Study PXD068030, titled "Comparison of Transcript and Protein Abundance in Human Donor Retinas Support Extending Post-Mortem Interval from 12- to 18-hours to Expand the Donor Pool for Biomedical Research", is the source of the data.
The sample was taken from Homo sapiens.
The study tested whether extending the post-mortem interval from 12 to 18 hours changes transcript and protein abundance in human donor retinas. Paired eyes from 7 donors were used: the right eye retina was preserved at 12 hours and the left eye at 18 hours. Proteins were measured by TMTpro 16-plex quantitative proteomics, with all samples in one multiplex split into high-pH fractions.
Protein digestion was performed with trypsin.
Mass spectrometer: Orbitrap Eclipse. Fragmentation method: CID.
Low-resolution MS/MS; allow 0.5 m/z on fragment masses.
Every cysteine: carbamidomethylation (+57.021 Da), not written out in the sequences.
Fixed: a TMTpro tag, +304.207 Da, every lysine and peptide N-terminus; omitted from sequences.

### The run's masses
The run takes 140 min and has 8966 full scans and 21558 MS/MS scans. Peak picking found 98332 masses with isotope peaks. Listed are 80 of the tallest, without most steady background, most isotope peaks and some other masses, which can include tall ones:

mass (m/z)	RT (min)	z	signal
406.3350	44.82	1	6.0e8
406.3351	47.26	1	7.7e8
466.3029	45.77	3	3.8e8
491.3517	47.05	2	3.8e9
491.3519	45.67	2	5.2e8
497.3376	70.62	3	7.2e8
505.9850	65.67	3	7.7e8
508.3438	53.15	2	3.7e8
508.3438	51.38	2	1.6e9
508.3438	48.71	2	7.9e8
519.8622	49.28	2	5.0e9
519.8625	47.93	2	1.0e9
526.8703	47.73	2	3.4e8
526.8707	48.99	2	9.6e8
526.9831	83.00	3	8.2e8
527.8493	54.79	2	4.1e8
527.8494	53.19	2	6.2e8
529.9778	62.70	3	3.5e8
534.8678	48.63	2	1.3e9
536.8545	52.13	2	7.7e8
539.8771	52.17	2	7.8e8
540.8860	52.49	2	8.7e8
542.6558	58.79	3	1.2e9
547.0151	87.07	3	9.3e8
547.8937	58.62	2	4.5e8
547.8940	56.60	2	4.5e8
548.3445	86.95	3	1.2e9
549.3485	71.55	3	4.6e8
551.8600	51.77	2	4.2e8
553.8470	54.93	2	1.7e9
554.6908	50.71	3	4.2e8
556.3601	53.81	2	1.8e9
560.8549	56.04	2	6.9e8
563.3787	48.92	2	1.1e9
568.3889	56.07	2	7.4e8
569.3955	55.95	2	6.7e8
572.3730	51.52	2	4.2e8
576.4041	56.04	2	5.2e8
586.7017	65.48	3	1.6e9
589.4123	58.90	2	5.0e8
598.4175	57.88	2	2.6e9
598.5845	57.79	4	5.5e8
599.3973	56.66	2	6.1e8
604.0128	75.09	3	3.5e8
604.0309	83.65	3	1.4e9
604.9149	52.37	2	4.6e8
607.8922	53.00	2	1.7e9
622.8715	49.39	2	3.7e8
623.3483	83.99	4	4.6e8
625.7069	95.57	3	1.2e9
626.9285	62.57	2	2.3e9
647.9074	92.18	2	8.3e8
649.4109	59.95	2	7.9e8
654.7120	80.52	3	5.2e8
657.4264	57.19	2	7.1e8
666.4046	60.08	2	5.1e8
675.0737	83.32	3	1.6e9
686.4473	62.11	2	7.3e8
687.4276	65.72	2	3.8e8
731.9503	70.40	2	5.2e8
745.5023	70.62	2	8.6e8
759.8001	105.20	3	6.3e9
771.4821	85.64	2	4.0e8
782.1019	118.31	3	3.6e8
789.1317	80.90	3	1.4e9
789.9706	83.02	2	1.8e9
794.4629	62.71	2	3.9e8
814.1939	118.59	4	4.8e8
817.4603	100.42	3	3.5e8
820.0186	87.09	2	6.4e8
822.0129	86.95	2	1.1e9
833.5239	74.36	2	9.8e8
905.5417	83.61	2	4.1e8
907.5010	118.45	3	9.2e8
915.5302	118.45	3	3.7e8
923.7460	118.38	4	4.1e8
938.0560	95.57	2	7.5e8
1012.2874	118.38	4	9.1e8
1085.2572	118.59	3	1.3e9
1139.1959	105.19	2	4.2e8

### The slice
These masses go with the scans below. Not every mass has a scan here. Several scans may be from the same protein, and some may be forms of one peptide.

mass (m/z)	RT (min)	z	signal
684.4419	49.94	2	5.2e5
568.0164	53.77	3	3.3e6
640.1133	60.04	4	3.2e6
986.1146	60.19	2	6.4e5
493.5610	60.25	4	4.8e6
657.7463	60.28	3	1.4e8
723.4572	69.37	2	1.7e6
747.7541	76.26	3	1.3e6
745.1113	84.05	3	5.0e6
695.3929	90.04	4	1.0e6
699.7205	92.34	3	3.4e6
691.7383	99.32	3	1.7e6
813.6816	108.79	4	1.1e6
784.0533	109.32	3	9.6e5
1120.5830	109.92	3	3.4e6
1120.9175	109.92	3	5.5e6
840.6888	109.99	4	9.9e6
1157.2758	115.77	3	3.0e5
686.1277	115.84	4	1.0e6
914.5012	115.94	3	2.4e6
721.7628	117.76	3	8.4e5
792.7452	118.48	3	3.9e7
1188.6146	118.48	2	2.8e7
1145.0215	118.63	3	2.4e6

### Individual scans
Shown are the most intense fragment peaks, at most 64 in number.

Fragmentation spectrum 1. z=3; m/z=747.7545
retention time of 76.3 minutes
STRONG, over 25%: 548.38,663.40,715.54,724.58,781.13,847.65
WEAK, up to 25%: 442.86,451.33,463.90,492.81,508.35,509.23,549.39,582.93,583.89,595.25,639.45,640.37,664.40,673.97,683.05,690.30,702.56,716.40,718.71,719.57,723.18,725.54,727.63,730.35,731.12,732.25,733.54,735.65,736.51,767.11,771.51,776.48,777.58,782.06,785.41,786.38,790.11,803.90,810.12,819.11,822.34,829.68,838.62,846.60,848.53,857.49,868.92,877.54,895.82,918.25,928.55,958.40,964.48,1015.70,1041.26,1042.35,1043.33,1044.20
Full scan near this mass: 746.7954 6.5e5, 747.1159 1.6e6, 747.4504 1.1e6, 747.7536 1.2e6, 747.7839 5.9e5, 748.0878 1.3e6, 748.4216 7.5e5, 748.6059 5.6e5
Marked peaks: 451.33 y1 +K, 548.38 y2 +P, 663.40 y3 +D, 776.48 y4 +L, 877.54 y5 +T, 964.48 y6 +S, 582.93 b7^2, 639.45 b8^2 +L, 683.05 b9^2 +S, 733.54 b10^2 +T, 847.65 b12^2 +LD, 724.58 b10-18^2, 781.13 b11-18^2, 549.39 y2+i, 664.40 y3+i, 777.58 y4+i
Call: TTIHEMFLSTLDPK (0.99)
From: Acyl-coenzyme A thioesterase 9, mitochondrial (ACOT9, Q9Y305)

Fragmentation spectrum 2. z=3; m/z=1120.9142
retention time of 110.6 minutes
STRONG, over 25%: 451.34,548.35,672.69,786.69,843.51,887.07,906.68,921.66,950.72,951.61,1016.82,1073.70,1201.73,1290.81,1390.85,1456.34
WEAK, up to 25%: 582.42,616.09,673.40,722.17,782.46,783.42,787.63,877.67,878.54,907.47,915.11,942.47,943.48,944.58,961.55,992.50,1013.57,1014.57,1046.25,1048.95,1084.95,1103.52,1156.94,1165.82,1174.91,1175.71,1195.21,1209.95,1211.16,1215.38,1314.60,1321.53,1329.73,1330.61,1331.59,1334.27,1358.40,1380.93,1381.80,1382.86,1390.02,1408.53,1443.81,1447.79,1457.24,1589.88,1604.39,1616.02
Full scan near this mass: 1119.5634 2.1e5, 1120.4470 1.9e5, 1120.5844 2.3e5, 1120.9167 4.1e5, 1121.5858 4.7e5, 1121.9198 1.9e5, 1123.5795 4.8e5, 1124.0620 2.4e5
Marked peaks: none made
Call: unknown

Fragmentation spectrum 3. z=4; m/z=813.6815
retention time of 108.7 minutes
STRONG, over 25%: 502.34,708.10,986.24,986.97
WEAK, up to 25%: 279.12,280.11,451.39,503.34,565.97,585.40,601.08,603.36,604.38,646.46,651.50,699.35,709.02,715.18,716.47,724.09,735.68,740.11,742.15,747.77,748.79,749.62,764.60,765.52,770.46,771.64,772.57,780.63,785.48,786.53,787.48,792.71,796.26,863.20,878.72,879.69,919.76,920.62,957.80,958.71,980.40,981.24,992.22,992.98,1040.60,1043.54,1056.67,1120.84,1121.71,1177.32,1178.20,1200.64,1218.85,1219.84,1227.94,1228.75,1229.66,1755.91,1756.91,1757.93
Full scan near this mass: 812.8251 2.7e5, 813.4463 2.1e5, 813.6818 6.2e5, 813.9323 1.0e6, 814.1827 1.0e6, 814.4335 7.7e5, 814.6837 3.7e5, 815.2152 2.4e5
Marked peaks: 279.12 y2 +PY, 863.20 y13^2, 919.76 y14^2 +I, 1043.54 b6, 708.10 b10^2, 764.60 b11^2 +I, 1755.91 b13 +DI, 878.72 b13^2, 1056.67 b16^2 +CPV, 1120.84 b18^2 +GA, 1177.32 b19^2 +L, 1227.94 b20^2 +T, 740.11 y11-18^2, 1756.91 b13+i
Call: MFMSELSGNIIDICPVGALTSKPY (0.60)
From: NADH-ubiquinone oxidoreductase 75 kDa subunit, mitochondrial (NDUFS1, P28331), if the peptide is right

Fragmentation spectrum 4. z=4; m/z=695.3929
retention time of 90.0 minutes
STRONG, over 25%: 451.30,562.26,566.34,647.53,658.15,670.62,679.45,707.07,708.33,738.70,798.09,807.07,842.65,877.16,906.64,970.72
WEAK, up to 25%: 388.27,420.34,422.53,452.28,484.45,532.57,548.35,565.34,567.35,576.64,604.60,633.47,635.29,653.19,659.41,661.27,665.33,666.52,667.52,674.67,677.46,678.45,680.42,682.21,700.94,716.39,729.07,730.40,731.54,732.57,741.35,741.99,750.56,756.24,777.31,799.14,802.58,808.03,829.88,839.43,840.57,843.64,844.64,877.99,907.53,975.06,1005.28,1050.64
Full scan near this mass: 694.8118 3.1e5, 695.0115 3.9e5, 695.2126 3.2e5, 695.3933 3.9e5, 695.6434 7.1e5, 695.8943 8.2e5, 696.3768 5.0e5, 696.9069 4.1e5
Marked peaks: 451.30 y1 +K, 566.34 y2 +D, 679.45 y3 +I, 839.43 y4 +C, 420.34 y4^2, 484.45 y5^2 +Q, 659.41 b4, 633.47 b9^2, 707.07 b10^2 +F, 750.56 b11^2 +S, 807.07 b12^2 +L, 842.65 b13^2 +A, 906.64 b14^2 +Q, 970.72 b15^2 +Q, 1050.64 b16^2 +C, 661.27 y3-18, 798.09 b12-18^2, 548.35 y2-18 or y6^2, 452.28 y1+i, 567.35 y2+i, 680.42 y3+i
Call: AVLALHQDLFSLAQQCIDK (0.99)
From: Serine/threonine-protein kinase mTOR (MTOR, P42345)

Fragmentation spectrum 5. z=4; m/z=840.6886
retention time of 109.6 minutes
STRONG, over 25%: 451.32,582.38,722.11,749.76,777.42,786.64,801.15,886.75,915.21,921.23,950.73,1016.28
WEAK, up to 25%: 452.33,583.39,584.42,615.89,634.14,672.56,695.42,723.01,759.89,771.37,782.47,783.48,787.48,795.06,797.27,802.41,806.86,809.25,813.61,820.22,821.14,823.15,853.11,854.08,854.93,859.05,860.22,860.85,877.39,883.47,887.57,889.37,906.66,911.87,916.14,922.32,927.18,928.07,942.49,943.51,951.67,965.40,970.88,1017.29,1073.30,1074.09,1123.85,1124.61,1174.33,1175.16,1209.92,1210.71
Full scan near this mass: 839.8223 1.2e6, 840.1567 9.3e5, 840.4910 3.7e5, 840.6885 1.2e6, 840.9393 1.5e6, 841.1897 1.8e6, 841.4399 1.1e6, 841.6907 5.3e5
Marked peaks: 451.32 y1 +K, 582.38 y2 +M, 695.42 y3 +L, 782.47 y4 +S, 942.49 y5 +C, 795.06 y12^2, 615.89 b9^2, 672.56 b10^2 +L, 722.11 b11^2 +V, 786.64 b12^2 +E, 886.75 b14^2 +LS, 915.21 b15^2 +G, 950.73 b16^2 +A, 1016.28 b17^2 +M, 1073.30 b18^2 +N, 1123.85 b19^2 +T, 1174.33 b20^2 +T, 1209.92 b21^2 +A, 583.39 y2+i, 783.48 y4+i, 943.51 y5+i
Call: FEALAAHDALVELSGAMNTTACSLMK (0.99)
From: Fumarate hydratase, mitochondrial (FH, P07954)

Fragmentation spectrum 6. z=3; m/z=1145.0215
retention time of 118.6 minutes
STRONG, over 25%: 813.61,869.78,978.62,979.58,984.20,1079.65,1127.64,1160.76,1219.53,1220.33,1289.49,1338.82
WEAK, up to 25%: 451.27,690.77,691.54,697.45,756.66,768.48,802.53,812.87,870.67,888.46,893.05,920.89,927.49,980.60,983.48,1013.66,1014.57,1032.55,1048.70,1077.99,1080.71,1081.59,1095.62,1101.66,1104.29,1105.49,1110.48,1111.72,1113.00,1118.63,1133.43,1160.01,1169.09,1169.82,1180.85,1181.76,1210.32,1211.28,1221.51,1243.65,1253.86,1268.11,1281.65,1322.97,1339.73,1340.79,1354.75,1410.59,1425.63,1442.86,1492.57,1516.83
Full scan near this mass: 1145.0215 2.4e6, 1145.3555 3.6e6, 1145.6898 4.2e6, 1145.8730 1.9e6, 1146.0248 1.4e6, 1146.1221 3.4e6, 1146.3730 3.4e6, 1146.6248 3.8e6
Marked peaks: 451.27 y1 +K, 697.45 y3 +FV, 768.48 y4 +A, 978.62 y6 +PI, 1079.65 y7 +T, 1338.82 y10 +GTT, 802.53 b5, 869.78 b14^2, 1127.64 b19^2, 1219.53 b21-18^2, 979.58 y6+i, 1080.71 y7+i, 1339.73 y10+i
Call: VVLSVPAEVTVILLDIEGTTTPIAFVK (0.90)
From: Enolase-phosphatase E1 (ENOPH1, Q9UHY7)

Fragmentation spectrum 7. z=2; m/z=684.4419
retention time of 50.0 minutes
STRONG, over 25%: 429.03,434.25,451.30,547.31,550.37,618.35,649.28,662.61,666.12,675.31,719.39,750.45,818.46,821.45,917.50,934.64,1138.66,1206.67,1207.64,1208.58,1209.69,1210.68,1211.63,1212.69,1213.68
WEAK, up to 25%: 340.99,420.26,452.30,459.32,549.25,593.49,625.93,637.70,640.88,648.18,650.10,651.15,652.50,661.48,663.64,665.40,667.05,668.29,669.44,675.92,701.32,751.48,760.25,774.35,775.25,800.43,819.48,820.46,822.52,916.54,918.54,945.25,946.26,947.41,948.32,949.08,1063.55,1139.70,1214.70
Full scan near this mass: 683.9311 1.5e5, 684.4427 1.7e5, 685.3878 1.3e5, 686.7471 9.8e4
Marked peaks: 451.30 y1 +K, 550.37 y2 +V, 649.28 y3 +V, 750.45 y4 +T, 821.45 y5 +A, 934.64 y6 +I, 434.25 b1 +E, 547.31 b2 +I, 618.35 b3 +A, 719.39 b4 +T, 818.46 b5 +V, 917.50 b6 +V, 916.54 y6-18, 701.32 b4-18, 800.43 b5-18, 675.31 precursor-18^2, 452.30 y1+i, 650.10 y3+i, 751.48 y4+i, 819.48 b5+i, 822.52 y5+i, 918.54 b6+i
Call: EIATVVK (0.98)
From: Aspartate aminotransferase, mitochondrial (GOT2, P00505)

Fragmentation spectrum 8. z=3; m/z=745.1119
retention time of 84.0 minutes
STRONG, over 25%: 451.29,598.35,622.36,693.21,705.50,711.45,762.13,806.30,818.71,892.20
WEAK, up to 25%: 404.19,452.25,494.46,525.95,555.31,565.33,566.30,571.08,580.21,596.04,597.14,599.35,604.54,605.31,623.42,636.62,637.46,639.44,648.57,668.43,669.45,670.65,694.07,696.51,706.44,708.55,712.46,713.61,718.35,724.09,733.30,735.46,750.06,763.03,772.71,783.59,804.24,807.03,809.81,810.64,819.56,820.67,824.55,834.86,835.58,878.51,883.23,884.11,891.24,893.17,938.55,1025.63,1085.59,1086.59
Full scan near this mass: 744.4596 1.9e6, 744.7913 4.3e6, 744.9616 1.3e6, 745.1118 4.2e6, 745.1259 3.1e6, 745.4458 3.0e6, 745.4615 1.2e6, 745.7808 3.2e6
Marked peaks: 451.29 y1 +K, 598.35 y2 +F, 711.45 y3 +L, 824.55 y4 +L, 938.55 y5 +N, 1025.63 y6 +S, 783.59 y12^2, 555.31 b2 +LH, 668.43 b3 +L, 878.51 b5 +PI, 525.95 b7^2 +GD, 605.31 b9^2 +SA, 648.57 b10^2 +S, 705.50 b11^2 +N, 762.13 b12^2 +L, 818.71 b13^2 +L, 892.20 b14^2 +F, 596.04 b9-18^2, 696.51 b11-18^2, 452.25 y1+i, 599.35 y2+i, 669.45 b3+i, 712.46 y3+i
Call: LHLPIGDSASNLLFK (0.99)
From: CTP synthase 2 (CTPS2, Q9NRF8)

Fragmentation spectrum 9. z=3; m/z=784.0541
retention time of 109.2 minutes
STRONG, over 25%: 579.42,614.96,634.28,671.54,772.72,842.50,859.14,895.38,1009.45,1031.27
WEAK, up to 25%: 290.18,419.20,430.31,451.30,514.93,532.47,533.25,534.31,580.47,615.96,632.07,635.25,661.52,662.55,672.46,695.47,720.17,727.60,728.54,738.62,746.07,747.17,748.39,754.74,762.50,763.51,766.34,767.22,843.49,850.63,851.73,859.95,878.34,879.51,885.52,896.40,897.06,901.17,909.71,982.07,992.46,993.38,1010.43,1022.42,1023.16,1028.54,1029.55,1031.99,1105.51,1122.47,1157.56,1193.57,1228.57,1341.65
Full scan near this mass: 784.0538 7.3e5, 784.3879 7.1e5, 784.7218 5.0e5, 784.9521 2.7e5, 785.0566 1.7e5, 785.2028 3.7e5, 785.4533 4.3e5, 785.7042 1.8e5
Marked peaks: 290.18 y2 +DR, 419.20 y3 +E, 533.25 y4 +N, 634.28 y5 +T, 895.38 y7 +NF, 1009.45 y8 +N, 1122.47 y9 +L, 1193.57 y10 +A, 754.74 y12^2 +WE, 532.47 b2 +VQ, 695.47 b3 +Y, 842.50 b4 +F, 1028.54 b5 +W, 514.93 b5^2, 1157.56 b6 +E, 579.42 b6^2, 1228.57 b7 +A, 614.96 b7^2, 1341.65 b8 +L, 671.54 b8^2, 859.14 b11^2 +NNF, 909.71 b12^2 +T, 1031.27 b14^2 +NE, 878.34 y7-17, 992.46 y8-17, 1105.51 y9-17, 534.31 y4+i, 635.25 y5+i, 843.49 b4+i, 896.40 y7+i, 993.38 y8-17+i, 1010.43 y8+i, 1029.55 b5+i
Call: VQYFWEALNNFTNEDR (0.99)
From: E3 ubiquitin-protein ligase HECTD3 (HECTD3, Q5T447)

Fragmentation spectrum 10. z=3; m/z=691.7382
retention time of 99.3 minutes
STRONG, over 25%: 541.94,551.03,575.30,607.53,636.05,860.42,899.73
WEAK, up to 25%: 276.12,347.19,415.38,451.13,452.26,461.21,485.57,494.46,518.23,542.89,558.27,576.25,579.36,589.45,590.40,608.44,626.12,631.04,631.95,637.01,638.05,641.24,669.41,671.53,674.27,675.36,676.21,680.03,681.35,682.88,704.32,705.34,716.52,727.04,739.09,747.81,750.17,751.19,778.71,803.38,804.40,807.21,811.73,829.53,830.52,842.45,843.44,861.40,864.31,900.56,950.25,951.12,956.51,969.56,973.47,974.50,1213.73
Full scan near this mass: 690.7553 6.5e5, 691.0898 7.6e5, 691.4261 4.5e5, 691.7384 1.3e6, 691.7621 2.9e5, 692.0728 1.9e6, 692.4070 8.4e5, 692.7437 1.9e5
Marked peaks: 276.12 y2 +TR, 347.19 y3 +A, 461.21 y4 +N, 518.23 y5 +G, 575.30 y6 +G, 704.32 y7 +E, 803.38 y8 +V, 860.42 y9 +G, 973.47 y10 +I, 716.52 b5, 829.53 b6 +I, 494.46 b8^2 +AS, 551.03 b9^2 +L, 1213.73 b10 +I, 607.53 b10^2, 636.05 b11^2 +G, 750.17 b13^2 +VE, 778.71 b14^2 +G, 807.21 b15^2 +G, 899.73 b17^2 +NA, 950.25 b18^2 +T, 558.27 y6-17, 956.51 y10-17, 969.56 b8-18, 541.94 b9-18^2, 576.25 y6+i, 705.34 y7+i, 804.40 y8+i, 861.40 y9+i, 974.50 y10+i
Call: GGILAIASLIGVEGGNATR (0.99)
From: Serine/threonine-protein kinase mTOR (MTOR, P42345)

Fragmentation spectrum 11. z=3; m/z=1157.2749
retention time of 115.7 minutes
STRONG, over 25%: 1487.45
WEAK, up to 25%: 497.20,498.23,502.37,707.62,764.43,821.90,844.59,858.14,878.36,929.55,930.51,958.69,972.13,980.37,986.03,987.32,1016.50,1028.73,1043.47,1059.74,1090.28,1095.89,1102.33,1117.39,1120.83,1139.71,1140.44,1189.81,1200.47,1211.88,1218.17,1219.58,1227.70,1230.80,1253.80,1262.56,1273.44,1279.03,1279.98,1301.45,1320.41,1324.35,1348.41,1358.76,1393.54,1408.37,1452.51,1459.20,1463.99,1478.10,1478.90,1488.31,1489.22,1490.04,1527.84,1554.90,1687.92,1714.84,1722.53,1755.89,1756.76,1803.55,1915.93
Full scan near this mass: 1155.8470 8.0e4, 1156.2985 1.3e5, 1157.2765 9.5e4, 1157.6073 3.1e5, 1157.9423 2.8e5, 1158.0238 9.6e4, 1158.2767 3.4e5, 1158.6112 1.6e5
Marked peaks: 497.20 y4, 929.55 y5 +K, 1016.50 y6 +S, 1714.84 y13, 858.14 y13^2, 972.13 y15^2 +DI, 1043.47 b6, 1301.45 b9 +SGN, 1527.84 b11 +II, 1755.89 b13 +DI, 878.36 b13^2, 1915.93 b14 +C, 958.69 b14^2, 1227.70 b20^2, 1487.45 b22^2 +SK, 498.23 y4+i, 1756.76 b13+i
Call: MFMSELSGNIIDICPVGALTSKPYAF (0.99)
From: NADH-ubiquinone oxidoreductase 75 kDa subunit, mitochondrial (NDUFS1, P28331)

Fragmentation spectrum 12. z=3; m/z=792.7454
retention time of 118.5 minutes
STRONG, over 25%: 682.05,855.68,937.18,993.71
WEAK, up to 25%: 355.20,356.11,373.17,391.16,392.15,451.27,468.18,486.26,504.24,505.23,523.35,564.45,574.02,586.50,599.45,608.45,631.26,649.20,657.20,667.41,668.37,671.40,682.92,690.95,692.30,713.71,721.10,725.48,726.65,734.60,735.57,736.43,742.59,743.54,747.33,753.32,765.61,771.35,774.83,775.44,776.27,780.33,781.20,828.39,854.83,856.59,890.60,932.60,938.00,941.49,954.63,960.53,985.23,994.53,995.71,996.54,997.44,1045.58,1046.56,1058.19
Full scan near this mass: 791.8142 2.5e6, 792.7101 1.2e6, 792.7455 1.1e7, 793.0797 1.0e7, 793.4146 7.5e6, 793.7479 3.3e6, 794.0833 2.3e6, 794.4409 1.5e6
Marked peaks: 391.16 y4, 504.24 y5 +L, 667.41 y6 +Y, 780.33 y7 +L, 996.54 y9 +SE, 932.60 b5, 1045.58 b6 +I, 734.60 b10^2, 855.68 b12^2 +EL, 937.18 b13^2 +Y, 993.71 b14^2 +L, 373.17 y4-18, 486.26 y5-18, 682.05 b9-18^2, 392.15 y4+i, 505.23 y5+i, 1046.56 b6+i
Call: TYYSLITSFSELYLPSST (0.90)
From: Enolase-phosphatase E1 (ENOPH1, Q9UHY7)

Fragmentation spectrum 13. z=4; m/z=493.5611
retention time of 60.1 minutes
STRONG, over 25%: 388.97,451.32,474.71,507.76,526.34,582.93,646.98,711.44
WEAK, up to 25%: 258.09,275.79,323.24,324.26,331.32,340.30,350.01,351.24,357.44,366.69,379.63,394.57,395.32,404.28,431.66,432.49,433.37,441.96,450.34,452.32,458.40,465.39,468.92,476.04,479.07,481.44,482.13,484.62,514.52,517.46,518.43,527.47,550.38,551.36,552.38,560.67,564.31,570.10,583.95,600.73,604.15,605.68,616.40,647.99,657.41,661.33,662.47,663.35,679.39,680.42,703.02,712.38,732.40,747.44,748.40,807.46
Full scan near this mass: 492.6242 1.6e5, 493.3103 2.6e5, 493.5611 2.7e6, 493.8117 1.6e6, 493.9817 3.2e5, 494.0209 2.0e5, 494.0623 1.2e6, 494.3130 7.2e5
Marked peaks: 451.32 y1 +K, 550.38 y2 +V, 679.39 y3 +E, 807.46 y4 +Q, 404.28 y4^2, 526.34 b3^2 +KQW, 582.93 b4^2 +L, 646.98 b5^2 +Q, 711.44 b6^2 +E, 395.32 y4-18^2, 452.32 y1+i, 551.36 y2+i, 680.42 y3+i
Call: KQWLQEVK (0.99)
From: Aspartate aminotransferase, mitochondrial (GOT2, P00505)

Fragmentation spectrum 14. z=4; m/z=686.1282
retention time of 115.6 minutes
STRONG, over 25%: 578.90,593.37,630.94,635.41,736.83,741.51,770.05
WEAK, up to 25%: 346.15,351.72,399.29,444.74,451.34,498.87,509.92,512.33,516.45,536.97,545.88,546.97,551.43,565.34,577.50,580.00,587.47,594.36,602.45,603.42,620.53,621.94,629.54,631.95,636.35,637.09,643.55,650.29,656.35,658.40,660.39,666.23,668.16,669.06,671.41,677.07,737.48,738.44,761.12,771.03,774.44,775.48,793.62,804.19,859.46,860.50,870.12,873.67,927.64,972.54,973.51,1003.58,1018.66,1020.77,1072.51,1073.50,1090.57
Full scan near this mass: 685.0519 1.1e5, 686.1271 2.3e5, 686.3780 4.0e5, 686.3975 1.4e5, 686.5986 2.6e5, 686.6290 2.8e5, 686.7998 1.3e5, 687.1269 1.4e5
Marked peaks: 451.34 y1 +K, 565.34 y2 +N, 498.87 y5^2 +YMH, 578.90 y6^2 +C, 635.41 y7^2 +I, 741.51 y9^2 +VL, 770.05 y10^2 +G, 870.12 y12^2 +SL, 927.64 y13^2 +D, 660.39 b3 +ILE, 1003.58 b6 +DLD, 1090.57 b7 +S, 602.45 b8^2 +L, 630.94 b9^2 +G, 736.83 b11^2 +VL, 793.62 b12^2 +I, 621.94 b9-18^2, 545.88 b7^2 or y11-17^3
Call: ILEDLDSLGVLICYMHNK (0.99)
From: Acyl-coenzyme A thioesterase 9, mitochondrial (ACOT9, Q9Y305)

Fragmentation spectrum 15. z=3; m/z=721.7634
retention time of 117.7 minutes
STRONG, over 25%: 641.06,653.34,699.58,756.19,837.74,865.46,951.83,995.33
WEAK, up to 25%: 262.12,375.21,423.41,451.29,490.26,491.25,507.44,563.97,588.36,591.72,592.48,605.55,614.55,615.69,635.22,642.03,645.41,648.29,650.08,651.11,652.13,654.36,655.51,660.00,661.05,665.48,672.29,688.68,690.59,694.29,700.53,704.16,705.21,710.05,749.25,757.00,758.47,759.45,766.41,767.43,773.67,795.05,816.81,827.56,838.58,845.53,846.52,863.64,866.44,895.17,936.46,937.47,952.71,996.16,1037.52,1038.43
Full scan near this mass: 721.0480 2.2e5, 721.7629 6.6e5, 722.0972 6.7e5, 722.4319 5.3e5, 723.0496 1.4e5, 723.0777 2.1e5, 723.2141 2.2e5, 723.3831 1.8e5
Marked peaks: 262.12 y2 +SR, 375.21 y3 +L, 490.26 y4 +D, 653.34 y5 +Y, 766.41 y6 +L, 865.46 y7 +V, 936.46 y8 +A, 1037.52 y9 +T, 660.00 y12^2 +PAL, 588.36 b3 +LAV, 645.41 b4 +G, 758.47 b5 +L, 845.53 b6 +S, 507.44 b8^2 +PA, 563.97 b9^2 +L, 614.55 b10^2 +T, 650.08 b11^2 +A, 699.58 b12^2 +V, 756.19 b13^2 +L, 837.74 b14^2 +Y, 895.17 b15^2 +D, 951.83 b16^2 +L, 995.33 b17^2 +S, 635.22 y5-18, 827.56 b6-18, 605.55 b10-18^2, 641.06 b11-18^2, 690.59 b12-18^2, 491.25 y4+i, 654.36 y5+i, 759.45 b5+i, 767.43 y6+i, 846.52 b6+i, 866.44 y7+i, 937.47 y8+i, 1038.43 y9+i
Call: LAVGLSPALTAVLYDLSR (0.99)
From: Serine/threonine-protein kinase mTOR (MTOR, P42345)

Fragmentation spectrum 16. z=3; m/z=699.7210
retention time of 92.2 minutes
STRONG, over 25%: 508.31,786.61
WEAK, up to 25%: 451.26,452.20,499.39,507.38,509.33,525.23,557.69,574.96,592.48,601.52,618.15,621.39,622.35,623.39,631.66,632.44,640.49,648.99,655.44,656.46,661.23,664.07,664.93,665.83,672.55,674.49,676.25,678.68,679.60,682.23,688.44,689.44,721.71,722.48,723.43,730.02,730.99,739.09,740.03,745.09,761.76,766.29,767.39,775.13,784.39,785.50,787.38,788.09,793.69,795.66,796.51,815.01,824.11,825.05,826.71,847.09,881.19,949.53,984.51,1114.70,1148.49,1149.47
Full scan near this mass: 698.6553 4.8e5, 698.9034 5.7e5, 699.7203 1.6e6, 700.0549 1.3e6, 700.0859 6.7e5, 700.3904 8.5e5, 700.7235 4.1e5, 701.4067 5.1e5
Marked peaks: 451.26 y1 +K, 508.31 y2 +G, 621.39 y3 +L, 722.48 y4 +T, 949.53 y6 +NI, 766.29 b3 +DWC, 1148.49 b6 +PWV, 688.44 b8^2 +NI, 739.09 b9^2 +T, 824.11 b11^2 +LG, 730.02 b9-18^2, 786.61 b10-18^2, 452.20 y1+i, 509.33 y2+i, 622.35 y3+i, 723.43 y4+i, 767.39 b3+i, 1149.47 b6+i
Call: DWCPWVNITLGK (0.99)
From: Zinc finger C3HC-type protein 1 (ZC3HC1, Q86WB0)

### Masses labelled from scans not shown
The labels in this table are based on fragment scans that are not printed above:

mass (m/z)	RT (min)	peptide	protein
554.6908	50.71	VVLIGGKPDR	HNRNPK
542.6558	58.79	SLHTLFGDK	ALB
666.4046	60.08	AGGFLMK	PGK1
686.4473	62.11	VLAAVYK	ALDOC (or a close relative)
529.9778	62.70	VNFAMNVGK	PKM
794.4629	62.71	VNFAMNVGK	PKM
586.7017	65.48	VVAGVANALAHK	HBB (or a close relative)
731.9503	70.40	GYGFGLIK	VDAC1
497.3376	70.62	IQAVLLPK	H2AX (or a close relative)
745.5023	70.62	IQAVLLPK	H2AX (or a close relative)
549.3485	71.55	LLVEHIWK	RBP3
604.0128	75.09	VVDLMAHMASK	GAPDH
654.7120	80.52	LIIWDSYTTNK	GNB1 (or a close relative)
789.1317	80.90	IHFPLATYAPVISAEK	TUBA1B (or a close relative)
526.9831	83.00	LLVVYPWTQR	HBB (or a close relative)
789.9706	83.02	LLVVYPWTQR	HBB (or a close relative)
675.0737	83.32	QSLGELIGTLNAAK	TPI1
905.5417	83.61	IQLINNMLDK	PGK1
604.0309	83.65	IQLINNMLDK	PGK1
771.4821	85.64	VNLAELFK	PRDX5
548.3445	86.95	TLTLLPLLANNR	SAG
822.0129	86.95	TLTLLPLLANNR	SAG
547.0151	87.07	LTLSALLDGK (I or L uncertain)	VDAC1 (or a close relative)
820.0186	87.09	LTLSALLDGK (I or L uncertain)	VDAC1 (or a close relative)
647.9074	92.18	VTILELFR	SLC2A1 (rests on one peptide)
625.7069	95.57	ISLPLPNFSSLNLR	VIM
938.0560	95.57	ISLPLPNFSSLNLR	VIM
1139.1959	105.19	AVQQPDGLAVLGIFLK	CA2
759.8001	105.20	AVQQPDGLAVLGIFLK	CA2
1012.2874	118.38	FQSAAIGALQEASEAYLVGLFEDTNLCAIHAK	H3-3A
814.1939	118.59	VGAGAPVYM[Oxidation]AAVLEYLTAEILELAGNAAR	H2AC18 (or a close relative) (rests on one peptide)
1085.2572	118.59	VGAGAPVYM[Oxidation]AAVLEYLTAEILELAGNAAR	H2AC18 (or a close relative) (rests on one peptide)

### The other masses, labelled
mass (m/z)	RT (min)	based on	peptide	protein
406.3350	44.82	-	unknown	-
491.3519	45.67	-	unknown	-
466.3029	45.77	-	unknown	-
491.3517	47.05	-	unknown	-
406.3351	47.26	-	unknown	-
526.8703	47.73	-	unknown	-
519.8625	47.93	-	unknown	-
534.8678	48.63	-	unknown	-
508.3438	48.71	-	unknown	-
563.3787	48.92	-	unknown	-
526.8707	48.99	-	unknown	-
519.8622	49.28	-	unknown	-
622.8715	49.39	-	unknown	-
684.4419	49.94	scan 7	EIATVVK	GOT2
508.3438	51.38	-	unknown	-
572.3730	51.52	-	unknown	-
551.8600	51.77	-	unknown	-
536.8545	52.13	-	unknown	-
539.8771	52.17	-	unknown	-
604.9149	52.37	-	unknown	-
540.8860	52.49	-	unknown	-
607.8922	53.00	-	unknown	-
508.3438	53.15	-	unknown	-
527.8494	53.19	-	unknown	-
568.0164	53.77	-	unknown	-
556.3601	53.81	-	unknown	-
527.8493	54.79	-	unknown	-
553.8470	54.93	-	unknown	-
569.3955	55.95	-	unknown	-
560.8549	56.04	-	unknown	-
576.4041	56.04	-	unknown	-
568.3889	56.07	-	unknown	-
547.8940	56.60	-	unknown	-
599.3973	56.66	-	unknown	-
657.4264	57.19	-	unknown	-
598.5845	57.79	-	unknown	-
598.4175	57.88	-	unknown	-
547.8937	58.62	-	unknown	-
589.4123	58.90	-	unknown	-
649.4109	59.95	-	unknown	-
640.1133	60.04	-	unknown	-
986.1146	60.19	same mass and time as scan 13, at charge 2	KQWLQEVK	GOT2
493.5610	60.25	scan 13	KQWLQEVK	GOT2
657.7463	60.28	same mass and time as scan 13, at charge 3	KQWLQEVK	GOT2
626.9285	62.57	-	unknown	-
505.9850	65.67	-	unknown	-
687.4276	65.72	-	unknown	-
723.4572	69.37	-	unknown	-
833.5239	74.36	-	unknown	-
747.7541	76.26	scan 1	TTIHEMFLSTLDPK	ACOT9
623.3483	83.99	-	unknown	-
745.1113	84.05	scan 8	LHLPIGDSASNLLFK	CTPS2
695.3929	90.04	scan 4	AVLALHQDLFSLAQQCIDK	MTOR
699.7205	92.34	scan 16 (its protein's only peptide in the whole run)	DWCPWVNITLGK	ZC3HC1 (rests on one peptide)
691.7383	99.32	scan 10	GGILAIASLIGVEGGNATR	MTOR
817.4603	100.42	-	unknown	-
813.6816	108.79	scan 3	MFMSELSGNIIDICPVGALTSKPY (uncertain)	NDUFS1, if the peptide is right
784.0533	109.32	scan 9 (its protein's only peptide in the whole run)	VQYFWEALNNFTNEDR	HECTD3 (rests on one peptide)
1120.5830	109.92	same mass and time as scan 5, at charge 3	FEALAAHDALVELSGAMNTTACSLMK	FH
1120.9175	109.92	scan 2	unknown	-
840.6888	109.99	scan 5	FEALAAHDALVELSGAMNTTACSLMK	FH
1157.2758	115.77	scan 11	MFMSELSGNIIDICPVGALTSKPYAF	NDUFS1
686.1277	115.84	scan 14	ILEDLDSLGVLICYMHNK	ACOT9
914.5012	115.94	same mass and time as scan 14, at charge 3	ILEDLDSLGVLICYMHNK	ACOT9
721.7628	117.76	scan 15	LAVGLSPALTAVLYDLSR	MTOR
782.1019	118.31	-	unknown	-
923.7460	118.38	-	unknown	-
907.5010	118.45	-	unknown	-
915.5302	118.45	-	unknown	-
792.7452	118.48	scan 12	TYYSLITSFSELYLPSST	ENOPH1
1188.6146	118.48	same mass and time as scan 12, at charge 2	TYYSLITSFSELYLPSST	ENOPH1
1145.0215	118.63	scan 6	VVLSVPAEVTVILLDIEGTTTPIAFVK	ENOPH1

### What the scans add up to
- Scans 1 and 14: 2 peptides of Acyl-coenzyme A thioesterase 9, mitochondrial (ACOT9, Q9Y305). These scans cover residues 116-133 and 259-272 of its 439 residues.
- Scans 4, 10 and 15: 3 peptides of Serine/threonine-protein kinase mTOR (MTOR, P42345). These scans cover residues 85-103, 509-526 and 1548-1566 of its 2549 residues.
- Scans 6 and 12: 2 peptides of Enolase-phosphatase E1 (ENOPH1, Q9UHY7). These scans cover residues 2-28 and 244-261 of its 261 residues.
- Scans 7 and 13: 2 peptides of Aspartate aminotransferase, mitochondrial (GOT2, P00505). These scans cover residues 228-234 and 338-345 of its 430 residues.